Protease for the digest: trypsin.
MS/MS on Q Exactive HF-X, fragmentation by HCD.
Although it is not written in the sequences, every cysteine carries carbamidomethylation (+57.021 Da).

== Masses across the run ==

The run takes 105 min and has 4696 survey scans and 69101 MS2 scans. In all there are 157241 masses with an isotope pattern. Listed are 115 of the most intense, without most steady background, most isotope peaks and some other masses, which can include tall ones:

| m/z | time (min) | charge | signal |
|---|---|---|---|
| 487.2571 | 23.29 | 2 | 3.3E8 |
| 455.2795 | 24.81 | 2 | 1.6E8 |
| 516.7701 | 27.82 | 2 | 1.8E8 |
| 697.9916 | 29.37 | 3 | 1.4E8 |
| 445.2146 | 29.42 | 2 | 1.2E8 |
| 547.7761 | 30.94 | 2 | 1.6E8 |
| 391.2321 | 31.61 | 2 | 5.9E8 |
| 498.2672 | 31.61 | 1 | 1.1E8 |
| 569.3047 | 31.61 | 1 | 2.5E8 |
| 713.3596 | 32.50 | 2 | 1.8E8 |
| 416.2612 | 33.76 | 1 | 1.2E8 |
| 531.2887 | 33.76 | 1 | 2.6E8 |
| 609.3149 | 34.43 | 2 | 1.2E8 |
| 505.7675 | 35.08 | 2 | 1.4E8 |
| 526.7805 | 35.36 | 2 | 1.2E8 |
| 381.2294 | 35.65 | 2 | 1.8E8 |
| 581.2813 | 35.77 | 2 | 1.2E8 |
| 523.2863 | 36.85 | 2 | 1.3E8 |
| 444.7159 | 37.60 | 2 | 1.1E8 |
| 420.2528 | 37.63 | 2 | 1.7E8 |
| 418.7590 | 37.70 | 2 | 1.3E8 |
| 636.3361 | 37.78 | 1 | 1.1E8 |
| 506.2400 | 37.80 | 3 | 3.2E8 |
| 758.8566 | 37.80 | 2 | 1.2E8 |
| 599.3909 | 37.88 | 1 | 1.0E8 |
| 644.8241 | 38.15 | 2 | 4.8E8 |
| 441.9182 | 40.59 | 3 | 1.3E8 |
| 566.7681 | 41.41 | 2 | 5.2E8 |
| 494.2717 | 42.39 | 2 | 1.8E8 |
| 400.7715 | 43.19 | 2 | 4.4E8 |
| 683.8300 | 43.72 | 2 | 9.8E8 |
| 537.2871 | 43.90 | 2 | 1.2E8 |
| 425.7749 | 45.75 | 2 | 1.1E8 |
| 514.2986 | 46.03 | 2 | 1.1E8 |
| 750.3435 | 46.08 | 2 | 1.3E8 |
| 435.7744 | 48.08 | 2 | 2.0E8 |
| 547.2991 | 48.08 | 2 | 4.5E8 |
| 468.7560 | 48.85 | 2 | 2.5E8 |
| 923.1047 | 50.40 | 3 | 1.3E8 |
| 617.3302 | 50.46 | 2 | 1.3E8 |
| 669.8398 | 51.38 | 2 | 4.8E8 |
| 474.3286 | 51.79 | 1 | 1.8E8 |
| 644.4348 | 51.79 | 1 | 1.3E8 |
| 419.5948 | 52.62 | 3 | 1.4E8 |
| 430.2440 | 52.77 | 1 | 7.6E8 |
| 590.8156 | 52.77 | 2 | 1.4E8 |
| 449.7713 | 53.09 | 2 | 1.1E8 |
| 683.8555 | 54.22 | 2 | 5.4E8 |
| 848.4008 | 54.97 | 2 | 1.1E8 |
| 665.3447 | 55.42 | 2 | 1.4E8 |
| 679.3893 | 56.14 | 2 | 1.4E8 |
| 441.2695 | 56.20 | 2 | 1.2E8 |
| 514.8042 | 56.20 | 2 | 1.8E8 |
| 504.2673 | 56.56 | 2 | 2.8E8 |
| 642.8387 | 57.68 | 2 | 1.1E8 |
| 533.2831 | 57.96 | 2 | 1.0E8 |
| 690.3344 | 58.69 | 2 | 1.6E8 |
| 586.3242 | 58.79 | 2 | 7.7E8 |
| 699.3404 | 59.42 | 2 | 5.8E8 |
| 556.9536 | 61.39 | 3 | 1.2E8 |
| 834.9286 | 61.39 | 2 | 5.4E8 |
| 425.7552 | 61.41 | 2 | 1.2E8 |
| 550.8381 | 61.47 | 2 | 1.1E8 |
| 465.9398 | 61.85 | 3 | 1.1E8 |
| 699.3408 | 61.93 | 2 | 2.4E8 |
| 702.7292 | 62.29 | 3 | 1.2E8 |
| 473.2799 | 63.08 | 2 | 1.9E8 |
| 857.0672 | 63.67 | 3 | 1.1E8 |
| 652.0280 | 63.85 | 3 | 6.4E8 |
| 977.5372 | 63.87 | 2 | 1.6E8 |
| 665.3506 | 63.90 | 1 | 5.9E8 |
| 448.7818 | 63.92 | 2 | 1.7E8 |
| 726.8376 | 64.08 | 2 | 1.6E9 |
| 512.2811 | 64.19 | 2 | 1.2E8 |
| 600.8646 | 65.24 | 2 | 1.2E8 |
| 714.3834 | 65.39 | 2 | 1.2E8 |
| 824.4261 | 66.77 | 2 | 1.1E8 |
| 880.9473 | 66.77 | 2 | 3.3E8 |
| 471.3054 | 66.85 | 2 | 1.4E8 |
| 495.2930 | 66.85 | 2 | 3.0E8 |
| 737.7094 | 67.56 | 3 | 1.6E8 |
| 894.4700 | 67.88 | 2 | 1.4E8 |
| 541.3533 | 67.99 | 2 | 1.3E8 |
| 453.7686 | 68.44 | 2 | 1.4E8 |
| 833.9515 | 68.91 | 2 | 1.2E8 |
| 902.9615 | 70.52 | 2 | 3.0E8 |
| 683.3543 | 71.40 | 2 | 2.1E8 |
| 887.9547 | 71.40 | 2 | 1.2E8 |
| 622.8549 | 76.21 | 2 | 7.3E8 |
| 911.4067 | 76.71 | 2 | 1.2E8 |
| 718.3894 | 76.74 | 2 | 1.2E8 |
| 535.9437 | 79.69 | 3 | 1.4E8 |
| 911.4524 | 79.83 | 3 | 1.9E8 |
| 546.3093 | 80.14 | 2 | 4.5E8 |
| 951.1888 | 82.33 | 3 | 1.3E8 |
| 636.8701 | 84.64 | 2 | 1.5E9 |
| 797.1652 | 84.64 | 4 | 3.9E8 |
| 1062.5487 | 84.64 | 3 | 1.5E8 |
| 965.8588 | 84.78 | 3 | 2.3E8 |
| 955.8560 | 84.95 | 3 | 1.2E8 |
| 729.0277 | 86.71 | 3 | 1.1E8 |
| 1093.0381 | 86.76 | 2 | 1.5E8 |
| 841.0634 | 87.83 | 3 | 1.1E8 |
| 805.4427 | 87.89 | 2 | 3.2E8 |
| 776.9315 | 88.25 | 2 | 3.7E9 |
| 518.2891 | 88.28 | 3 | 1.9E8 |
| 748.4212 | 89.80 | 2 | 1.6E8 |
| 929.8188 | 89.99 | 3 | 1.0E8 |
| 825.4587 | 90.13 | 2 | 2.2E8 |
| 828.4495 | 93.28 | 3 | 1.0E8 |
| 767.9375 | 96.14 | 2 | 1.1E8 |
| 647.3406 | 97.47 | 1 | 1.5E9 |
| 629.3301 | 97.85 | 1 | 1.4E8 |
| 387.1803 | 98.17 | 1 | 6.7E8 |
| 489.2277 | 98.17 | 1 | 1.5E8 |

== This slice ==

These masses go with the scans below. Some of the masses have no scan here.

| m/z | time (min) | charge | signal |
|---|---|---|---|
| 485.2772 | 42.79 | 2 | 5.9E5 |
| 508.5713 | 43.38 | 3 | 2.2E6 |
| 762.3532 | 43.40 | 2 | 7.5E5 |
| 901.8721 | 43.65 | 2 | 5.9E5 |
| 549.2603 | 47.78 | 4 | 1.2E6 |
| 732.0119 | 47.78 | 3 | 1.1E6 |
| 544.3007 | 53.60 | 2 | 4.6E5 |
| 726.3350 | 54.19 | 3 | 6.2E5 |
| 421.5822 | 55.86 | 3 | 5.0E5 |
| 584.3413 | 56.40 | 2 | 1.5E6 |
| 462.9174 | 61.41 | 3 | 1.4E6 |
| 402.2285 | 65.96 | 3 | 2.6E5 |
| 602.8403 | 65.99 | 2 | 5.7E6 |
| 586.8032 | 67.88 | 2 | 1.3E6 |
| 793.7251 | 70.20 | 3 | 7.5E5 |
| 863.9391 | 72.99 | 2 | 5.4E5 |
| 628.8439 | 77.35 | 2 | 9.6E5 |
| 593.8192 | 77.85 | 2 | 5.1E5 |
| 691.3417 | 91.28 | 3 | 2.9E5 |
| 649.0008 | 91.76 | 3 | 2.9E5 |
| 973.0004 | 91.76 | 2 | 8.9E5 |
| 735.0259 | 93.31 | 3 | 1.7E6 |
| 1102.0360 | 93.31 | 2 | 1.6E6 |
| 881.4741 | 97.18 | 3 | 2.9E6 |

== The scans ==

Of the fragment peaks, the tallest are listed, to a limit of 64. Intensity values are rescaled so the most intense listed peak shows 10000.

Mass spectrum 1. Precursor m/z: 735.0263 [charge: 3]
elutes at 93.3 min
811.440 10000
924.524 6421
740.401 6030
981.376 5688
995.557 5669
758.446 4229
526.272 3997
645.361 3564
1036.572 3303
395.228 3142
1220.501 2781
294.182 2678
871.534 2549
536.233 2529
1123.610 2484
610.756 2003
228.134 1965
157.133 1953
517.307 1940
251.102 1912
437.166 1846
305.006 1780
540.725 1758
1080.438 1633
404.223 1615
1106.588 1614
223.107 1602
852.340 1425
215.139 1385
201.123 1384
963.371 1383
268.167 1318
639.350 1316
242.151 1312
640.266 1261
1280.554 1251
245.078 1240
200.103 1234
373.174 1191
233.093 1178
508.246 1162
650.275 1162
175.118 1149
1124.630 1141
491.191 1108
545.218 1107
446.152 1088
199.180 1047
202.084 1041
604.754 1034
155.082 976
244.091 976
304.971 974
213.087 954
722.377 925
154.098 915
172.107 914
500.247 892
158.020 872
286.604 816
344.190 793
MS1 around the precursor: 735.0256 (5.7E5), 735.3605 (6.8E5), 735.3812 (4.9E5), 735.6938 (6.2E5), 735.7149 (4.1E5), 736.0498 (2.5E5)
Candidate: YSADVNSDEVQALATLMTFK, 99%
What each peak is: 172.107 -> internal QA-CO; 200.103 -> internal QA; 202.084 -> internal NS; 215.139 -> internal TL; 223.107 -> a2; 228.134 -> internal VQ; 233.093 -> b2-H2O; 245.078 -> internal DE; 251.102 -> b2; 294.182 -> y2; 373.174 -> internal SADV; 395.228 -> y3; 437.166 -> b4; 446.152 -> internal NSDE; 526.272 -> y4; 536.233 -> b5; 639.350 -> y5; 650.275 -> b6; 722.377 -> y6-H2O; 740.401 -> y6; 811.440 -> y7; 852.340 -> b8; 924.524 -> y8; 963.371 -> b9-H2O; 981.376 -> b9; 995.557 -> y9; 1080.438 -> b10; 1106.588 -> y10-NH3; 1123.610 -> y10

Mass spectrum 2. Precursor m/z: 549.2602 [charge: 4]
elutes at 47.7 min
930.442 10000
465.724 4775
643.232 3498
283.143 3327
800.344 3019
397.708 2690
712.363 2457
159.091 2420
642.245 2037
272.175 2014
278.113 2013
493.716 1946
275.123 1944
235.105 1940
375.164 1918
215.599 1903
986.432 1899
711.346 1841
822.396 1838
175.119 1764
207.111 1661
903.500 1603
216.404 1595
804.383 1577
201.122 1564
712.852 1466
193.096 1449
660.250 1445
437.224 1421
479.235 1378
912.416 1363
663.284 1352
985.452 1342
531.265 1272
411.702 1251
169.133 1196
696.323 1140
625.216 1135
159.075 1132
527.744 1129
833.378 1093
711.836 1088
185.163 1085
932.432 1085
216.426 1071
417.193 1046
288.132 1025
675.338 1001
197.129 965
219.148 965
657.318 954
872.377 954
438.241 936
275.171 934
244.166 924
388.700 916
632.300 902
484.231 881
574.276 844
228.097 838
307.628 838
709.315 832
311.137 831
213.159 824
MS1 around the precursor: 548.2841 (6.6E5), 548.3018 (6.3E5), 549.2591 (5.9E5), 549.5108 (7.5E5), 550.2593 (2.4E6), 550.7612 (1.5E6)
Candidate: QNSDNTLSASFVPHEEGPHK, 90%
What each peak is: 417.193 -> y7²⁺; 438.241 -> y4; 465.724 -> y8²⁺; 632.300 -> y11²⁺; 642.245 -> b6-H2O; 643.232 -> b6-NH3; 660.250 -> b6; 696.323 -> y6; 711.346 -> y13²⁺; 833.378 -> y7; 912.416 -> y8-H2O; 930.442 -> y8

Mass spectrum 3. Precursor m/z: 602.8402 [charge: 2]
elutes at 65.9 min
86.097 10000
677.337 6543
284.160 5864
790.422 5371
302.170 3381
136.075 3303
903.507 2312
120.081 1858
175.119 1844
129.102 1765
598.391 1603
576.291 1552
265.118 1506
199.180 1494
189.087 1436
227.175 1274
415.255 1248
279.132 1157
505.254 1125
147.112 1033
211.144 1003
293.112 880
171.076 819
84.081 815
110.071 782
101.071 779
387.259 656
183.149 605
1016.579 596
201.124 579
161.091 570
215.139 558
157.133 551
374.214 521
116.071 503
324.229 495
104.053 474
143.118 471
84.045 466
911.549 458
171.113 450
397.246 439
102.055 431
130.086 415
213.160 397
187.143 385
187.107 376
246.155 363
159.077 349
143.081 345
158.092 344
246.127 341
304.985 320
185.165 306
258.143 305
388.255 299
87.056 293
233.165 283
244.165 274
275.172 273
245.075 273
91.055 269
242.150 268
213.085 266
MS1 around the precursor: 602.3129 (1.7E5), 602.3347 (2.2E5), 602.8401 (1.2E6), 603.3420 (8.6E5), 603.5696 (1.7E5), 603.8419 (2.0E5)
Candidate: STLLITAMQAR, 99%
What each peak is: 84.045 -> imm. Q-NH3; 86.097 -> imm. L/I; 101.071 -> imm. Q; 104.053 -> imm. M; 158.092 -> y1-NH3; 161.091 -> a2; 171.076 -> b2-H2O; 175.119 -> y1; 187.143 -> internal TL-CO; 189.087 -> b2; 199.180 -> internal LL-CO; 215.139 -> internal TL; 227.175 -> internal LL; 246.155 -> y2; 284.160 -> b3-H2O; 302.170 -> b3; 374.214 -> y3; 387.259 -> a4; 397.246 -> b4-H2O; 415.255 -> b4; 505.254 -> y4; 576.291 -> y5; 677.337 -> y6; 790.422 -> y7; 903.507 -> y8

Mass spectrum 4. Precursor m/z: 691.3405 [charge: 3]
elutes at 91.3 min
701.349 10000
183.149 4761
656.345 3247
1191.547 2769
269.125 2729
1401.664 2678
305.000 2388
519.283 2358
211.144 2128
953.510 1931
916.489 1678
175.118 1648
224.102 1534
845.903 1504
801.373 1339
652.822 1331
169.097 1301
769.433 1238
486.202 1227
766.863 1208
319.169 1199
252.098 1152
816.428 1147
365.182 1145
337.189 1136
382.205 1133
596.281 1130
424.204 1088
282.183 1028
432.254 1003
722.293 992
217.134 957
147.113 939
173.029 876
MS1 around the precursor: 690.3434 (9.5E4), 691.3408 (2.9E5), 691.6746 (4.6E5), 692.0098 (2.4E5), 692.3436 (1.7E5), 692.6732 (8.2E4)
Candidate: NGPLASMPLCDFIHSLGSR, 99%
What each peak is: 175.118 -> y1; 183.149 -> internal PL-CO; 211.144 -> internal PL; 252.098 -> b3-NH3; 269.125 -> b3; 319.169 -> y3; 365.182 -> b4-NH3; 382.205 -> b4; 432.254 -> y4; 486.202 -> internal PLCD; 519.283 -> y5; 596.281 -> y10²⁺; 652.822 -> y11²⁺; 656.345 -> y6; 701.349 -> y12²⁺; 766.863 -> y13²⁺; 769.433 -> y7; 801.373 -> y14-H2O²⁺; 845.903 -> y15²⁺; 916.489 -> y8; 1191.547 -> y10

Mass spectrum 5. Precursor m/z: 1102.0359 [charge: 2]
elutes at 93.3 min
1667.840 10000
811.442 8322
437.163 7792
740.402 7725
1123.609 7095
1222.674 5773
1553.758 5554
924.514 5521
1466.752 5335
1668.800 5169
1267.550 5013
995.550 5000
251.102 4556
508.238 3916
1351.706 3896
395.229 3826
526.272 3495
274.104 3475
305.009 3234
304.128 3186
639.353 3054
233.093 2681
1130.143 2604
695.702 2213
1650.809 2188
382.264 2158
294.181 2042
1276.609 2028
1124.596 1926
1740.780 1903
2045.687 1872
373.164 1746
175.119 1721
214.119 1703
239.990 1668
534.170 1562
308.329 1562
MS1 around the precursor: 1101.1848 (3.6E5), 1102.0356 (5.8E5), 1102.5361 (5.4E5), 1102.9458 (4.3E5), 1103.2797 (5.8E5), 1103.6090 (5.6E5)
Same neutral mass as scan 1, in a different charge state and at about the same time. Recurring here: scan 1's y3, y4, y5, y6, y7, y8, y9 and y10.
Candidate: YSADVNSDEVQALATLMTFK, 99%
What each peak is: 214.119 -> internal VN; 233.093 -> b2-H2O; 251.102 -> b2; 274.104 -> internal SAD; 294.181 -> y2; 304.128 -> b3-H2O; 395.229 -> y3; 437.163 -> b4; 526.272 -> y4; 639.353 -> y5; 740.402 -> y6; 811.442 -> y7; 924.514 -> y8; 995.550 -> y9; 1123.609 -> y10; 1222.674 -> y11; 1351.706 -> y12; 1466.752 -> y13; 1553.758 -> y14; 1650.809 -> y15-NH3; 1667.840 -> y15

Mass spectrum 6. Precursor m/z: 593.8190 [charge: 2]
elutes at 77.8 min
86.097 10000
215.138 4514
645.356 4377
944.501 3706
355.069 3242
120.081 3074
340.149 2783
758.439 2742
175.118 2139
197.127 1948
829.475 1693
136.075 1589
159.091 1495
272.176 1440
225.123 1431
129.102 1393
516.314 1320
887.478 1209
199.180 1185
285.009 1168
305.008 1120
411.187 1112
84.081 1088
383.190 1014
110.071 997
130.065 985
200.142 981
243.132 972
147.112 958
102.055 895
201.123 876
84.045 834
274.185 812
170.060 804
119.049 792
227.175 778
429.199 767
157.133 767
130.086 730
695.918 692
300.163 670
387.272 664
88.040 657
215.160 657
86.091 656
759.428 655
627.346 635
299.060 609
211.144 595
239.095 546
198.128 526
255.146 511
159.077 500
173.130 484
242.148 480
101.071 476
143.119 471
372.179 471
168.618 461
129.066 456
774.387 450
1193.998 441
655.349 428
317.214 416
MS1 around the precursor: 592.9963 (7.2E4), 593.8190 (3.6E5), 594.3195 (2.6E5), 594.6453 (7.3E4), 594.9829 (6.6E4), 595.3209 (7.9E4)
Candidate: ELDALEEIVR, 99%
What each peak is: 84.045 -> imm. E-H2O; 86.097 -> imm. L/I; 88.040 -> imm. D; 102.055 -> a1; 175.118 -> y1; 215.138 -> a2; 225.123 -> b2-H2O; 243.132 -> b2; 274.185 -> y2; 340.149 -> b3-H2O; 387.272 -> y3; 411.187 -> b4-H2O; 429.199 -> b4; 516.314 -> y4; 627.346 -> y5-H2O; 645.356 -> y5; 758.439 -> y6; 829.475 -> y7; 944.501 -> y8

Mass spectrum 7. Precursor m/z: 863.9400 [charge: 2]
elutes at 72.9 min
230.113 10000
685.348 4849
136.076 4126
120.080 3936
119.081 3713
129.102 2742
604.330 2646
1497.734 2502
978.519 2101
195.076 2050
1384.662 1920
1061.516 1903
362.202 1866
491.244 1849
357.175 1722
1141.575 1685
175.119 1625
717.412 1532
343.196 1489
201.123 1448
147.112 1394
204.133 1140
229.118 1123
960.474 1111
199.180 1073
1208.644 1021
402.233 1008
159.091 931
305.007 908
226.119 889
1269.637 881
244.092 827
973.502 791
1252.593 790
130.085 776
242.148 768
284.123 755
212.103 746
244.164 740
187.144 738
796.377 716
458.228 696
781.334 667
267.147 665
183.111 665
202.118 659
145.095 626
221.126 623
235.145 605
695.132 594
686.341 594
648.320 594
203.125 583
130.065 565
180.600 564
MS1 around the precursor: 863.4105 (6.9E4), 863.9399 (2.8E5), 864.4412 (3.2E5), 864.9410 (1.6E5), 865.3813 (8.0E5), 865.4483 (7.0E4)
Candidate: TQLDQYNFIIESAGK, 99%
What each peak is: 120.080 -> imm. F; 129.102 -> y1-H2O; 130.085 -> y1-NH3; 136.076 -> imm. Y; 147.112 -> y1; 201.123 -> internal LD-CO; 202.118 -> a2; 204.133 -> y2; 212.103 -> b2-H2O; 229.118 -> internal LD; 230.113 -> b2; 242.148 -> internal QL; 244.092 -> internal DQ; 343.196 -> b3; 357.175 -> internal QLD; 362.202 -> y4; 458.228 -> b4; 491.244 -> y5; 604.330 -> y6; 717.412 -> y7; 978.519 -> y9; 1141.575 -> y10; 1269.637 -> y11; 1384.662 -> y12; 1497.734 -> y13

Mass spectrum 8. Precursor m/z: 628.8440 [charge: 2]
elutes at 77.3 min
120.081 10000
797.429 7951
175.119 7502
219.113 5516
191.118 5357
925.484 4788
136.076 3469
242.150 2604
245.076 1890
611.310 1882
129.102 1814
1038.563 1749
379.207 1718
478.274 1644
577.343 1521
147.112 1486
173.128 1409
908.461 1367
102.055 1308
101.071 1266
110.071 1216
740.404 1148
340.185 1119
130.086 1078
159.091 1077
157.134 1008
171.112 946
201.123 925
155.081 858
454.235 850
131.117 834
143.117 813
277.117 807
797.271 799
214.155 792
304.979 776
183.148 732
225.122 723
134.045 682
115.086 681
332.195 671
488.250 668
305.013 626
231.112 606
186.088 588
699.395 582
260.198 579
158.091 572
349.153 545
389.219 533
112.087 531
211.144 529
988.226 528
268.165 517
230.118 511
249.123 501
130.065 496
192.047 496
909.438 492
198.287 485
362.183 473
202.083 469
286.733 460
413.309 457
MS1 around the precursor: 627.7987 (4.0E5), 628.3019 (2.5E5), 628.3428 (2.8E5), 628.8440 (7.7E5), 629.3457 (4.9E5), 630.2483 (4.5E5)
Candidate: AFLQGYVVGFR, 99%
What each peak is: 101.071 -> imm. Q; 112.087 -> imm. R-NH3; 120.081 -> imm. F; 136.076 -> imm. Y; 158.091 -> y1-NH3; 175.119 -> y1; 186.088 -> internal QG; 191.118 -> a2; 214.155 -> internal LQ-CO; 219.113 -> b2; 242.150 -> internal LQ; 332.195 -> b3; 362.183 -> y3-NH3; 379.207 -> y3; 389.219 -> internal FLQ; 478.274 -> y4; 577.343 -> y5; 740.404 -> y6; 797.429 -> y7; 908.461 -> y8-NH3; 925.484 -> y8; 1038.563 -> y9

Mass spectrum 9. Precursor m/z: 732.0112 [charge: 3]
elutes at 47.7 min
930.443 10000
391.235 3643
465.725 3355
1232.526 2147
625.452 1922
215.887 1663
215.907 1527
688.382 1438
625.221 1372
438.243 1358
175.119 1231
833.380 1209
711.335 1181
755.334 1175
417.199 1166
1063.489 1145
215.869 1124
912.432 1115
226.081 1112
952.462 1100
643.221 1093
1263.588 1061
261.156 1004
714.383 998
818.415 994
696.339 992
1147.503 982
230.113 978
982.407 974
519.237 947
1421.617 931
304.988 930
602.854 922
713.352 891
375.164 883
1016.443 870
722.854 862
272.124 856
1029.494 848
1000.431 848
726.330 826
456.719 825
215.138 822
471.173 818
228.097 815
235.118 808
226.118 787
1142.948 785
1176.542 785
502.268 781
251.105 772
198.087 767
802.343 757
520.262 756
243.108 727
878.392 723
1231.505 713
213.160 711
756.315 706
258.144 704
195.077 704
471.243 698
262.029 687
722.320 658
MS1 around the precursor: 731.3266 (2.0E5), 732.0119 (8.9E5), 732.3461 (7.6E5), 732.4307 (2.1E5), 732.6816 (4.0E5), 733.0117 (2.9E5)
The same neutral mass as scan 2, at another charge and at about the same time. Shared peaks include that scan's y4, y6, y7, y7²⁺, y8, y8²⁺ and y13²⁺.
Candidate: QNSDNTLSASFVPHEEGPHK, 90%
What each peak is: 215.138 -> internal TL; 226.081 -> b2-NH3; 235.118 -> internal PH; 243.108 -> b2; 417.199 -> y7²⁺; 438.243 -> y4; 456.719 -> y8-H2O²⁺; 465.725 -> y8²⁺; 643.221 -> b6-NH3; 696.339 -> y6; 711.335 -> y13²⁺; 726.330 -> prec-NH3³⁺; 755.334 -> b7-H2O; 756.315 -> b7-NH3; 818.415 -> y15²⁺; 833.380 -> y7; 912.432 -> y8-H2O; 930.443 -> y8; 1000.431 -> b10-H2O; 1029.494 -> y9; 1147.503 -> b11-H2O; 1263.588 -> y11

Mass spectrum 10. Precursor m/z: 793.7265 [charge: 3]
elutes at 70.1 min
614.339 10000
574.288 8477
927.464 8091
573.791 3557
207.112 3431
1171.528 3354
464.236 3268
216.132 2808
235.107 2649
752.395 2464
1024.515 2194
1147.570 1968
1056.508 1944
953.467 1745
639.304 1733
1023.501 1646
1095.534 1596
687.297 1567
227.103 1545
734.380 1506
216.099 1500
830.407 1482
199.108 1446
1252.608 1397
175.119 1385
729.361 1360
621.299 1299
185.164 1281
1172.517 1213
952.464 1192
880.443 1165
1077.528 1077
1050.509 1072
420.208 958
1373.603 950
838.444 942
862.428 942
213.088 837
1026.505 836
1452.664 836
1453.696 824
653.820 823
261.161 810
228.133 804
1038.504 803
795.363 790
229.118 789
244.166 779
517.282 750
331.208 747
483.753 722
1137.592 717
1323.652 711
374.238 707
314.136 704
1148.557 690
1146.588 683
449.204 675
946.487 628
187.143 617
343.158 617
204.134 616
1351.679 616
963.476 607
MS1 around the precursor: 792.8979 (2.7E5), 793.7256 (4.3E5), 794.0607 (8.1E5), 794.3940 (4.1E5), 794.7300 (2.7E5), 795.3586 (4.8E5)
Candidate: ETISHAIQTNLDEPTDPWGVR, 99%
What each peak is: 175.119 -> y1; 199.108 -> internal PT; 213.088 -> b2-H2O; 227.103 -> internal EP; 228.133 -> internal NL; 229.118 -> internal LD; 314.136 -> internal PTD; 331.208 -> y3; 343.158 -> internal NLD; 464.236 -> y8²⁺; 517.282 -> y4; 614.339 -> y5; 621.299 -> b6-H2O; 639.304 -> b6; 653.820 -> b12-NH3²⁺; 729.361 -> y6; 734.380 -> b7-H2O; 752.395 -> b7; 830.407 -> y7; 862.428 -> b8-H2O; 880.443 -> b8; 927.464 -> y8; 963.476 -> b9-H2O; 1038.504 -> y9-H2O; 1056.508 -> y9; 1077.528 -> b10-H2O; 1095.534 -> b10; 1171.528 -> y10; 1323.652 -> b12; 1452.664 -> b13

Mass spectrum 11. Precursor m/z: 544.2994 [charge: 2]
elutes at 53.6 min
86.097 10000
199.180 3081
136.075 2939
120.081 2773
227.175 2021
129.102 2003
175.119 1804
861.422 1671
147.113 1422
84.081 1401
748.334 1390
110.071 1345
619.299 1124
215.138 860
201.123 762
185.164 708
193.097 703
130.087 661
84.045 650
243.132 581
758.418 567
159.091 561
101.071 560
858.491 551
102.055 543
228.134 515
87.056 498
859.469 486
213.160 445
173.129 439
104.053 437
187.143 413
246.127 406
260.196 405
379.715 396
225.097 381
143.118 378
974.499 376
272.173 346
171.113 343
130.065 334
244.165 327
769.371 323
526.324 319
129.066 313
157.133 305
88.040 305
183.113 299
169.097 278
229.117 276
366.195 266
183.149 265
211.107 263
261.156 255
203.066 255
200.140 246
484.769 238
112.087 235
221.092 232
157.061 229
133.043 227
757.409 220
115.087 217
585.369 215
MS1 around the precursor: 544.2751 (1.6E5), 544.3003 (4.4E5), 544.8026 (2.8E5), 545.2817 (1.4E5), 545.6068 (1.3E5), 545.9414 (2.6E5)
Candidate: LLLECANVR, 65%; alternatively LIIVEGCQR, 35%
The evidence is split between these peptides.
What each peak is for the leading candidate: 84.045 -> imm. E-H2O; 86.097 -> imm. L/I; 87.056 -> imm. N; 102.055 -> imm. E; 112.087 -> imm. R-NH3; 133.043 -> imm. C(cam); 175.119 -> y1; 199.180 -> a2; 215.138 -> internal LE-CO; 227.175 -> b2; 243.132 -> internal LE; 619.299 -> y5; 748.334 -> y6; 861.422 -> y7; 974.499 -> y8

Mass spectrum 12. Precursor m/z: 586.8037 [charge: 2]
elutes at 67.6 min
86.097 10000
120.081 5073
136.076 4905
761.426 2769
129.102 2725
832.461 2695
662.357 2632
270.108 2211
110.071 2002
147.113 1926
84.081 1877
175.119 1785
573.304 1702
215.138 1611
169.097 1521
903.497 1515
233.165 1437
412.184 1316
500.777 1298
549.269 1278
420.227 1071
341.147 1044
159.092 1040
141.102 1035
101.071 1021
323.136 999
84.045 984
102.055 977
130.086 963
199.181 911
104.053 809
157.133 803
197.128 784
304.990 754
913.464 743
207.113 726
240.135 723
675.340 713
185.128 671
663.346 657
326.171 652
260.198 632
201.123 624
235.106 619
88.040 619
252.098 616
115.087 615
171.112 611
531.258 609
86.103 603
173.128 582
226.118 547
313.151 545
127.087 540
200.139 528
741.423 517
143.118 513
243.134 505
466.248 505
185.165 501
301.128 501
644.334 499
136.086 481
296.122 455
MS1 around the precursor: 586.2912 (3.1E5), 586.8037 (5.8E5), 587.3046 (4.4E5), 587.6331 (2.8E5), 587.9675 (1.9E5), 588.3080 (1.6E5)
Candidate: DGPAAVLECLK, 99%
What each peak is: 84.045 -> imm. E-H2O; 84.081 -> imm. K-NH3; 86.097 -> imm. L/I; 88.040 -> a1; 102.055 -> imm. E; 129.102 -> y1-H2O; 130.086 -> y1-NH3; 141.102 -> internal PA-CO; 143.118 -> internal AV-CO; 147.113 -> y1; 169.097 -> internal PA; 171.112 -> internal AV; 215.138 -> internal LE-CO; 226.118 -> internal GPA; 240.135 -> internal PAA; 243.134 -> internal LE; 252.098 -> b3-H2O; 260.198 -> y2; 270.108 -> b3; 313.151 -> a4; 323.136 -> b4-H2O; 341.147 -> b4; 412.184 -> b5; 420.227 -> y3; 500.777 -> y9²⁺; 531.258 -> y4-H2O; 549.269 -> y4; 644.334 -> y5-H2O; 662.357 -> y5; 761.426 -> y6; 832.461 -> y7; 903.497 -> y8

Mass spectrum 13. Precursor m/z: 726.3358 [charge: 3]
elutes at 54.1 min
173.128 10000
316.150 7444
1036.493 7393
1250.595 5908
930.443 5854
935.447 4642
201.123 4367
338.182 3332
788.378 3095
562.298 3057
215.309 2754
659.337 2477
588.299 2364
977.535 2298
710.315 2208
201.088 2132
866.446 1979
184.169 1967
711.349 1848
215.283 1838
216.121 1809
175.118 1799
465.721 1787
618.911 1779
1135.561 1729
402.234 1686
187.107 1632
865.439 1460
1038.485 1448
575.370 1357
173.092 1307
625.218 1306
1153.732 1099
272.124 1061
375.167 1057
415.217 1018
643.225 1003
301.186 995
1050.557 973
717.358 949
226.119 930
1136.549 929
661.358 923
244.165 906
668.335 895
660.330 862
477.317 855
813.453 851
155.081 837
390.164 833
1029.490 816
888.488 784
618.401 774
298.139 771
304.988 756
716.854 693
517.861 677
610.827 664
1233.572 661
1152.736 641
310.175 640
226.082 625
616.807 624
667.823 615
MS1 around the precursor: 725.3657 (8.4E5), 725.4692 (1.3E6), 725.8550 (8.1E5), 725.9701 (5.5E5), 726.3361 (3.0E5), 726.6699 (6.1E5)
Relative to scan 2, this peptide measures about 17.03 Da lighter. Shared peaks include that scan's y8, y8²⁺ and y13²⁺. Moved by the same mass: scan 2's b6 to 643.225.
Candidate: (-17.03)-QNSDNTLSASFVPHEEGPHK, 90%
What each peak is: 226.082 -> b2; 465.721 -> y8²⁺; 625.218 -> b6-H2O; 643.225 -> b6; 667.823 -> y12²⁺; 711.349 -> y13²⁺; 930.443 -> y8

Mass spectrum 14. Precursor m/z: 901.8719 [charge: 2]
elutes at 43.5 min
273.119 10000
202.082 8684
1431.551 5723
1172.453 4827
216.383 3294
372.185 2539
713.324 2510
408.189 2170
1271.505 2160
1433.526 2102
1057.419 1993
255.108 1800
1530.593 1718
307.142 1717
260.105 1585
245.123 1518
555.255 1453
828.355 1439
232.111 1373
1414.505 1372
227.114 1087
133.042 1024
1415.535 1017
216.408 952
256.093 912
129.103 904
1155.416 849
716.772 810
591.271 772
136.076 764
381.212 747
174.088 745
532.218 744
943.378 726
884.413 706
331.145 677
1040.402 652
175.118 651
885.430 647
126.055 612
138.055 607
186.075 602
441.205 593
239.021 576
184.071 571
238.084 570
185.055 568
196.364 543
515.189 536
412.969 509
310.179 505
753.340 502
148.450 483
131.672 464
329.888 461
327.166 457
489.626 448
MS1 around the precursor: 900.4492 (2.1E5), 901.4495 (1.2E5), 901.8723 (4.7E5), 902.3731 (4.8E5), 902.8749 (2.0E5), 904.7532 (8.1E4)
Candidate: NSAVCVDNDDGTFTCK, 99%
What each peak is: 129.103 -> y1-H2O; 133.042 -> imm. C(cam); 174.088 -> a2; 184.071 -> b2-H2O; 185.055 -> b2-NH3; 202.082 -> b2; 232.111 -> internal VC-CO; 245.123 -> a3; 255.108 -> b3-H2O; 256.093 -> b3-NH3; 260.105 -> internal VC; 273.119 -> b3; 307.142 -> y2; 331.145 -> internal AVC; 372.185 -> b4; 408.189 -> y3; 515.189 -> b5-NH3; 532.218 -> b5; 555.255 -> y4; 713.324 -> y6; 828.355 -> y7; 943.378 -> y8; 1040.402 -> y9-NH3; 1057.419 -> y9; 1155.416 -> y10-NH3; 1172.453 -> y10; 1271.505 -> y11; 1414.505 -> y12-NH3; 1431.551 -> y12; 1530.593 -> y13

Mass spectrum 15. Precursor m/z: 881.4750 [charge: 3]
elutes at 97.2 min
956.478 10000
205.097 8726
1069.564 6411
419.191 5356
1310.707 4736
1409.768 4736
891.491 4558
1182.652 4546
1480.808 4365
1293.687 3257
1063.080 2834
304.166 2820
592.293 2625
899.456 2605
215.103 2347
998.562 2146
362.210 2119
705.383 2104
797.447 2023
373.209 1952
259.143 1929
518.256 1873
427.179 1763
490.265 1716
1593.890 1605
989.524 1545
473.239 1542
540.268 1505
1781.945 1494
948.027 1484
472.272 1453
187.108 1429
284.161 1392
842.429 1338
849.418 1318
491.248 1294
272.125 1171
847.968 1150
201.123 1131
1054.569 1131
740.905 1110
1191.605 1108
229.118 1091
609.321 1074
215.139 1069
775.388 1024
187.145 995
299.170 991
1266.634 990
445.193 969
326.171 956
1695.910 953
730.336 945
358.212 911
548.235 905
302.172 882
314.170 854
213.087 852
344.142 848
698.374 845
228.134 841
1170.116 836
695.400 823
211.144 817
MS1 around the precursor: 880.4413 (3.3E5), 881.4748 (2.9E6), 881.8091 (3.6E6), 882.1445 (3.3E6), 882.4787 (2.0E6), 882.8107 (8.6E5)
Candidate: GFVDVETISTLAVQLLGGHLTESQK, 99%
What each peak is: 187.108 -> internal VD-CO; 187.145 -> internal TI-CO; 201.123 -> internal IS; 205.097 -> b2; 215.103 -> internal VD; 215.139 -> internal TI; 228.134 -> internal VQ; 229.118 -> internal VE; 284.161 -> internal TIS-H2O; 299.170 -> internal AVQ; 302.172 -> internal TIS; 304.166 -> b3; 314.170 -> internal VDV; 344.142 -> internal DVE; 362.210 -> y3; 373.209 -> internal STLA; 419.191 -> b4; 445.193 -> internal DVET; 473.239 -> y4-H2O; 490.265 -> a5; 491.248 -> y4; 518.256 -> b5; 592.293 -> y5; 705.383 -> y6; 730.336 -> b7-H2O; 740.905 -> y14²⁺; 797.447 -> y15²⁺; 842.429 -> y7; 847.968 -> y16²⁺; 891.491 -> y17²⁺; 899.456 -> y8; 948.027 -> y18²⁺; 956.478 -> y9; 998.562 -> y19²⁺; 1054.569 -> y20-NH3²⁺; 1063.080 -> y20²⁺; 1069.564 -> y10; 1170.116 -> y22²⁺; 1182.652 -> y11; 1293.687 -> y12-NH3; 1310.707 -> y12; 1409.768 -> y13; 1480.808 -> y14; 1593.890 -> y15; 1781.945 -> y17

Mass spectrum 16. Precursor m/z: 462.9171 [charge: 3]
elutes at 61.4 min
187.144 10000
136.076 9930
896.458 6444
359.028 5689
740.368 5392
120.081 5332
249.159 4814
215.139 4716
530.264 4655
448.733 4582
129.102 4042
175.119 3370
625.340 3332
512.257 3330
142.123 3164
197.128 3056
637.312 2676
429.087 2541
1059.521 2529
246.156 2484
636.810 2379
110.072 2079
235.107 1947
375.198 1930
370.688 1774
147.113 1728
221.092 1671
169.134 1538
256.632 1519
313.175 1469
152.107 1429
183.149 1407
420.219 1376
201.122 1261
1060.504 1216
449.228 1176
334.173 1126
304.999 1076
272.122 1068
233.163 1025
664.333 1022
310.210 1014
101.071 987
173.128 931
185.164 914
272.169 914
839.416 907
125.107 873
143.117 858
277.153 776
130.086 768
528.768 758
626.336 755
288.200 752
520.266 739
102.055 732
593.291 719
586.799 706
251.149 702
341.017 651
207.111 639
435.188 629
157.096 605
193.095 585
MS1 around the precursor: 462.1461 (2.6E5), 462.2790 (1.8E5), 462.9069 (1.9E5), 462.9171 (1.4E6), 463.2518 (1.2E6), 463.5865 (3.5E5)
Candidate: LTLYGVDLHEAR, 99%
What each peak is: 102.055 -> imm. E; 110.072 -> imm. H; 129.102 -> internal GV-CO; 136.076 -> imm. Y; 157.096 -> internal GV; 175.119 -> y1; 187.144 -> a2; 193.095 -> internal YG-CO; 197.128 -> b2-H2O; 215.139 -> b2; 221.092 -> internal YG; 246.156 -> y2; 249.159 -> internal LY-CO; 251.149 -> internal LH; 256.632 -> y4²⁺; 272.122 -> internal GVD; 277.153 -> internal LY; 310.210 -> b3-H2O; 313.175 -> y5²⁺; 334.173 -> internal LYG; 370.688 -> y6²⁺; 375.198 -> y3; 420.219 -> y7²⁺; 435.188 -> internal YGVD; 448.733 -> y8²⁺; 512.257 -> y4; 530.264 -> y9²⁺; 625.340 -> y5; 740.368 -> y6; 896.458 -> y8; 1059.521 -> y9

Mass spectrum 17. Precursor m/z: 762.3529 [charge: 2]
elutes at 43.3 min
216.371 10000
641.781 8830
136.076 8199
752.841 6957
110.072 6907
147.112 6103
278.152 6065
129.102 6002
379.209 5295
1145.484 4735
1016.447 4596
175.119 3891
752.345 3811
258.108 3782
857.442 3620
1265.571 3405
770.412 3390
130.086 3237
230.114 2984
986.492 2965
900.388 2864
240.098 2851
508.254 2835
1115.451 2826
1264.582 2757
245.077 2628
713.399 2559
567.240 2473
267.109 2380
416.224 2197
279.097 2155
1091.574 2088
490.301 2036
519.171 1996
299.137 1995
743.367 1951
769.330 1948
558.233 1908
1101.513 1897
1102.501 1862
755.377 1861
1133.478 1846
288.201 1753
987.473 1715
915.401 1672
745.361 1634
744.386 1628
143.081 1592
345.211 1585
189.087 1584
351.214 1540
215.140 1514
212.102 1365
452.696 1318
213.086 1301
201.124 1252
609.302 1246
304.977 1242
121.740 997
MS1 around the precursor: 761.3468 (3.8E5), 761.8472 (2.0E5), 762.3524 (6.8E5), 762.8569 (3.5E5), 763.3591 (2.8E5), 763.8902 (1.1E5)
Candidate: AGIHETCYNSIMK, 99%
What each peak is: 110.072 -> imm. H; 129.102 -> y1-H2O; 130.086 -> y1-NH3; 136.076 -> imm. Y; 147.112 -> y1; 201.124 -> internal SI; 267.109 -> internal HE; 278.152 -> y2; 351.214 -> a4; 379.209 -> b4; 508.254 -> b5; 558.233 -> b10-H2O²⁺; 567.240 -> b10²⁺; 609.302 -> b6; 641.781 -> y10²⁺; 755.377 -> y6; 769.330 -> b7; 915.401 -> y7; 1016.447 -> y8; 1115.451 -> b10-H2O; 1133.478 -> b10; 1145.484 -> y9

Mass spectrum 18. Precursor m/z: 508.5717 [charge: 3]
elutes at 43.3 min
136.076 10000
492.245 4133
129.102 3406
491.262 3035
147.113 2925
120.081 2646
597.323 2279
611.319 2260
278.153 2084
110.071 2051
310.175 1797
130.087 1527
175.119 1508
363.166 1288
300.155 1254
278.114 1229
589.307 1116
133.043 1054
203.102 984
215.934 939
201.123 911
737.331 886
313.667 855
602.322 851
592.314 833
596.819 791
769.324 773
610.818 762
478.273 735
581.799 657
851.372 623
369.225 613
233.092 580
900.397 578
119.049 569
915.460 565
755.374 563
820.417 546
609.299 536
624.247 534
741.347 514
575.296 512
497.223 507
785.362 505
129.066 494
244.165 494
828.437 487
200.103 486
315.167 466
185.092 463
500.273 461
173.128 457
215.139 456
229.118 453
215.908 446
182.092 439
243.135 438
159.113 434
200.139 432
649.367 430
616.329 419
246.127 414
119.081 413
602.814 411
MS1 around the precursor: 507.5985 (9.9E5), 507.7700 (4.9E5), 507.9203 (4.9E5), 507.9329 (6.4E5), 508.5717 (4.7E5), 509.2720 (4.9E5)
The same neutral mass as scan 17, in a different charge state and at about the same time. Recurring here: scan 17's b6, b7, y1, y2 and y6.
Candidate: AGIHETCYNSIMK, 99%
What each peak is: 110.071 -> imm. H; 129.066 -> b2; 129.102 -> y1-H2O; 130.087 -> y1-NH3; 133.043 -> imm. C(cam); 136.076 -> imm. Y; 147.113 -> y1; 278.153 -> y2; 315.167 -> internal NSI; 478.273 -> y4; 592.314 -> y5; 609.299 -> b6; 755.374 -> y6; 769.324 -> b7

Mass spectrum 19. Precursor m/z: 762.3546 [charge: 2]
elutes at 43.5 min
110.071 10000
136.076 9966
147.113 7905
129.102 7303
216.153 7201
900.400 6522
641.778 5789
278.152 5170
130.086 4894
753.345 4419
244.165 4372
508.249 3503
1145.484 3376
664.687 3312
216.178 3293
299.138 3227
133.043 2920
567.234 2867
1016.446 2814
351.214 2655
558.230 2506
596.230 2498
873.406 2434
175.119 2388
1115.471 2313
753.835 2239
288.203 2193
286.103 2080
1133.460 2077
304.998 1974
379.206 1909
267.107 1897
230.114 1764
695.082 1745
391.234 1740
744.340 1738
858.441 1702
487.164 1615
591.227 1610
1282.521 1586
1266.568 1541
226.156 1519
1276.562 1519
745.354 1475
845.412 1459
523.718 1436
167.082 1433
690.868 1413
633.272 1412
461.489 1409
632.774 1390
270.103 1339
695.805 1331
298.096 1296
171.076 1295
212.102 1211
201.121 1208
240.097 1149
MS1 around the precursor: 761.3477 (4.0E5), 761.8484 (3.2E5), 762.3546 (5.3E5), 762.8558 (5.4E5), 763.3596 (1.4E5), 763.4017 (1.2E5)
Same precursor as scan 17 and at about the same time. The peaks in common include scan 17's b5, b10, b10²⁺, y1, y2, y8, y9 and y10²⁺.
Candidate: AGIHETCYNSIMK, 99%
What each peak is: 110.071 -> imm. H; 129.102 -> y1-H2O; 130.086 -> y1-NH3; 133.043 -> imm. C(cam); 136.076 -> imm. Y; 147.113 -> y1; 201.121 -> internal SI; 267.107 -> internal HE; 278.152 -> y2; 351.214 -> a4; 379.206 -> b4; 391.234 -> y3; 508.249 -> b5; 523.718 -> b9²⁺; 558.230 -> b10-H2O²⁺; 567.234 -> b10²⁺; 632.774 -> y10-H2O²⁺; 633.272 -> y10-H2O²⁺+i; 641.778 -> y10²⁺; 753.345 -> prec-H2O²⁺; 753.835 -> prec-NH3²⁺; 1016.446 -> y8; 1133.460 -> b10; 1145.484 -> y9

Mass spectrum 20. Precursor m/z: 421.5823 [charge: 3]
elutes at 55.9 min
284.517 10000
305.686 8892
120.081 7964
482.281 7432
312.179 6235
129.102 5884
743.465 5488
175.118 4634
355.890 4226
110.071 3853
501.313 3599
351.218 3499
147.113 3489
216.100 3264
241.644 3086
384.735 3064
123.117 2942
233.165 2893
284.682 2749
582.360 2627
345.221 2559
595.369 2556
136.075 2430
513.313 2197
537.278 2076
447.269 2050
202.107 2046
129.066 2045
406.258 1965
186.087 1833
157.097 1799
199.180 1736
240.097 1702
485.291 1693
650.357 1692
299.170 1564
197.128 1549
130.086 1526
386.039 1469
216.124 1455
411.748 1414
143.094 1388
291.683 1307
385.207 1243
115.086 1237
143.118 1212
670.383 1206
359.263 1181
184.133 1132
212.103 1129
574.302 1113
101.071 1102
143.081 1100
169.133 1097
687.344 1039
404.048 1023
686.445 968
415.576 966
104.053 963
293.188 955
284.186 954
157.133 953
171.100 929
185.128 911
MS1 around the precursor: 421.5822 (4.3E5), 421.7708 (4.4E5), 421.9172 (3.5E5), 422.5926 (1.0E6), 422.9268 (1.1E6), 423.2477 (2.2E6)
Candidate: QQIANLIHAVR, 99%
What each peak is: 101.071 -> a1; 110.071 -> imm. H; 175.118 -> y1; 240.097 -> b2-NH3; 241.644 -> y4²⁺; 299.170 -> internal IAN; 345.221 -> y3; 411.748 -> y7²⁺; 415.576 -> prec-H2O³⁺; 447.269 -> y8²⁺; 482.281 -> y4; 537.278 -> b5-H2O; 595.369 -> y5; 650.357 -> b6-H2O

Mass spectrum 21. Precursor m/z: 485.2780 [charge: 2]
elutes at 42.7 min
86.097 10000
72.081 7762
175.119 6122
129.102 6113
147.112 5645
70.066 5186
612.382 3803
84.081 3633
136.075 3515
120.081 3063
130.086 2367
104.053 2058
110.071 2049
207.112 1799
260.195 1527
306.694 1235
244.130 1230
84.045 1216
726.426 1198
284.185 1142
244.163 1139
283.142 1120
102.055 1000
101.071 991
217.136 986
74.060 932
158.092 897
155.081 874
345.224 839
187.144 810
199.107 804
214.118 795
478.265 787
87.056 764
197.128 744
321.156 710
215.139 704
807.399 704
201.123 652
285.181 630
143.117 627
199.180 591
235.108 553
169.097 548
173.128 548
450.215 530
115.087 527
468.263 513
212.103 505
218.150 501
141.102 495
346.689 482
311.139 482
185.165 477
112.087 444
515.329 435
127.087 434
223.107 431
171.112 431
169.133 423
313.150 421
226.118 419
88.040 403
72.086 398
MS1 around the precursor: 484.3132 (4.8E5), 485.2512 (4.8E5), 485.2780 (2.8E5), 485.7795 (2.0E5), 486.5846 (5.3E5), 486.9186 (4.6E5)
Candidate: SGVNPAVGLR, 99%
What each peak is: 70.066 -> imm. P; 72.081 -> imm. V; 86.097 -> imm. L/I; 87.056 -> imm. N; 112.087 -> imm. R-NH3; 158.092 -> y1-NH3; 175.119 -> y1; 226.118 -> b3-H2O; 244.130 -> b3; 283.142 -> internal NPA; 306.694 -> y6²⁺; 345.224 -> y3; 515.329 -> y5; 612.382 -> y6; 726.426 -> y7

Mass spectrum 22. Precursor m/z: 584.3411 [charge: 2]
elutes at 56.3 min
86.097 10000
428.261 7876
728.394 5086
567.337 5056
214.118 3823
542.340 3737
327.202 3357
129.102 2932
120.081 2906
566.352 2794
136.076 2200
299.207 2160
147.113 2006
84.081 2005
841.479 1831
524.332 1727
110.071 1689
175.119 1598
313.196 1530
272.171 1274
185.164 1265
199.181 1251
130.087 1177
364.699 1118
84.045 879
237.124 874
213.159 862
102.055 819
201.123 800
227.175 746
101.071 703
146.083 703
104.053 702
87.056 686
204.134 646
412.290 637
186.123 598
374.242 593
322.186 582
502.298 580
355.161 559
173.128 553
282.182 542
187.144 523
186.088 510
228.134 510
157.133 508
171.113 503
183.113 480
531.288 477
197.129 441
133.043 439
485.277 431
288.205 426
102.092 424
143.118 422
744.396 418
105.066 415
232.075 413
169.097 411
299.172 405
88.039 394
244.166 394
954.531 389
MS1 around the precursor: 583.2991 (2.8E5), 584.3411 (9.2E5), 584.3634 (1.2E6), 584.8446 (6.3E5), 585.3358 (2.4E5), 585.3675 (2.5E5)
Candidate: GGVILPEQGLGK, 99%
What each peak is: 84.045 -> imm. E-H2O; 84.081 -> imm. K-NH3; 86.097 -> imm. L/I; 87.056 -> a2; 101.071 -> imm. Q; 102.055 -> imm. E; 129.102 -> y1-H2O; 130.087 -> y1-NH3; 147.113 -> y1; 186.123 -> a3; 204.134 -> y2; 214.118 -> b3; 228.134 -> internal GLG; 299.172 -> internal QGL; 299.207 -> y3-H2O; 327.202 -> b4; 355.161 -> internal PEQ; 364.699 -> y7²⁺; 374.242 -> y4; 502.298 -> y5; 728.394 -> y7; 841.479 -> y8

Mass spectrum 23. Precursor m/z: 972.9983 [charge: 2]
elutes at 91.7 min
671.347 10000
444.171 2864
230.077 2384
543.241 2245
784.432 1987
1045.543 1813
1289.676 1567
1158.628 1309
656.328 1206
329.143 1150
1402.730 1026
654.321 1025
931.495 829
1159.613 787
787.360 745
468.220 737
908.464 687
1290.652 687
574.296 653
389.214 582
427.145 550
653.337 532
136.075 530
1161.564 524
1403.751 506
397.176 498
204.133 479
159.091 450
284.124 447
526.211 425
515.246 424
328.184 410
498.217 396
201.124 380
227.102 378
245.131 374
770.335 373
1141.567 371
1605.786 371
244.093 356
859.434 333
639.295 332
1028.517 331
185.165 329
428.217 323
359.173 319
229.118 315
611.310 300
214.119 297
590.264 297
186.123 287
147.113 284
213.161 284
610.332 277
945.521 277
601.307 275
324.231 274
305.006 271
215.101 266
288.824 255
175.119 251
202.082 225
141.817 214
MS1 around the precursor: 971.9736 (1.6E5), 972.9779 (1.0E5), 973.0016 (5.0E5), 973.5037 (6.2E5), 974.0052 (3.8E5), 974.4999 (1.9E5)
Candidate: DNVDVIMLNFLPGQNAGK, 99%
What each peak is: 147.113 -> y1; 185.165 -> internal VI-CO; 186.123 -> y2-H2O; 202.082 -> a2; 204.133 -> y2; 213.161 -> internal VI; 214.119 -> internal NV; 215.101 -> internal VD; 230.077 -> b2; 245.131 -> internal IM; 328.184 -> internal DVI; 329.143 -> b3; 359.173 -> internal MLN; 389.214 -> y4; 427.145 -> b4-NH3; 428.217 -> internal NVDV; 444.171 -> b4; 468.220 -> internal PGQNA; 515.246 -> a5; 526.211 -> b5-NH3; 543.241 -> b5; 574.296 -> y6; 639.295 -> b6-NH3; 654.321 -> y7-NH3; 656.328 -> b6; 671.347 -> y7; 770.335 -> b7-NH3; 784.432 -> y8; 787.360 -> b7; 931.495 -> y9; 1028.517 -> y10-NH3; 1045.543 -> y10; 1158.628 -> y11; 1161.564 -> b10; 1289.676 -> y12; 1402.730 -> y13

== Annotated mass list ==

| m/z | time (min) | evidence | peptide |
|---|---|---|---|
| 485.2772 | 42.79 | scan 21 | SGVNPAVGLR |
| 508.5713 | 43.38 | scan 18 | AGIHETCYNSIMK |
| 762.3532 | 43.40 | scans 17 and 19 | AGIHETCYNSIMK |
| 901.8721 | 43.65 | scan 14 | NSAVCVDNDDGTFTCK |
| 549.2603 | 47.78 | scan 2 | QNSDNTLSASFVPHEEGPHK |
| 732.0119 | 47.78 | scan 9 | QNSDNTLSASFVPHEEGPHK |
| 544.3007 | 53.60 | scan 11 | LLLECANVR (uncertain) |
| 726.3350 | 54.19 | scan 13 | (-17.03)-QNSDNTLSASFVPHEEGPHK |
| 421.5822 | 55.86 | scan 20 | QQIANLIHAVR |
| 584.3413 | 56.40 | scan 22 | GGVILPEQGLGK |
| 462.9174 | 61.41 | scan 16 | LTLYGVDLHEAR |
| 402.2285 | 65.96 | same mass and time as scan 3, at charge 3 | STLLITAMQAR |
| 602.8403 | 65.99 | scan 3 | STLLITAMQAR |
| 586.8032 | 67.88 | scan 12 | DGPAAVLECLK |
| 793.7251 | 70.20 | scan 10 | ETISHAIQTNLDEPTDPWGVR |
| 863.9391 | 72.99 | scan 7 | TQLDQYNFIIESAGK |
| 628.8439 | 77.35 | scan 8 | AFLQGYVVGFR |
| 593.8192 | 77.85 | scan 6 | ELDALEEIVR |
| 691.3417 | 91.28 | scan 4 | NGPLASMPLCDFIHSLGSR |
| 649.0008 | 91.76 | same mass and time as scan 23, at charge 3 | DNVDVIMLNFLPGQNAGK |
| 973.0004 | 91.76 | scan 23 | DNVDVIMLNFLPGQNAGK |
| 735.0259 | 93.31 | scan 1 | YSADVNSDEVQALATLMTFK |
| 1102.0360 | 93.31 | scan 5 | YSADVNSDEVQALATLMTFK |
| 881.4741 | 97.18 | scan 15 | GFVDVETISTLAVQLLGGHLTESQK |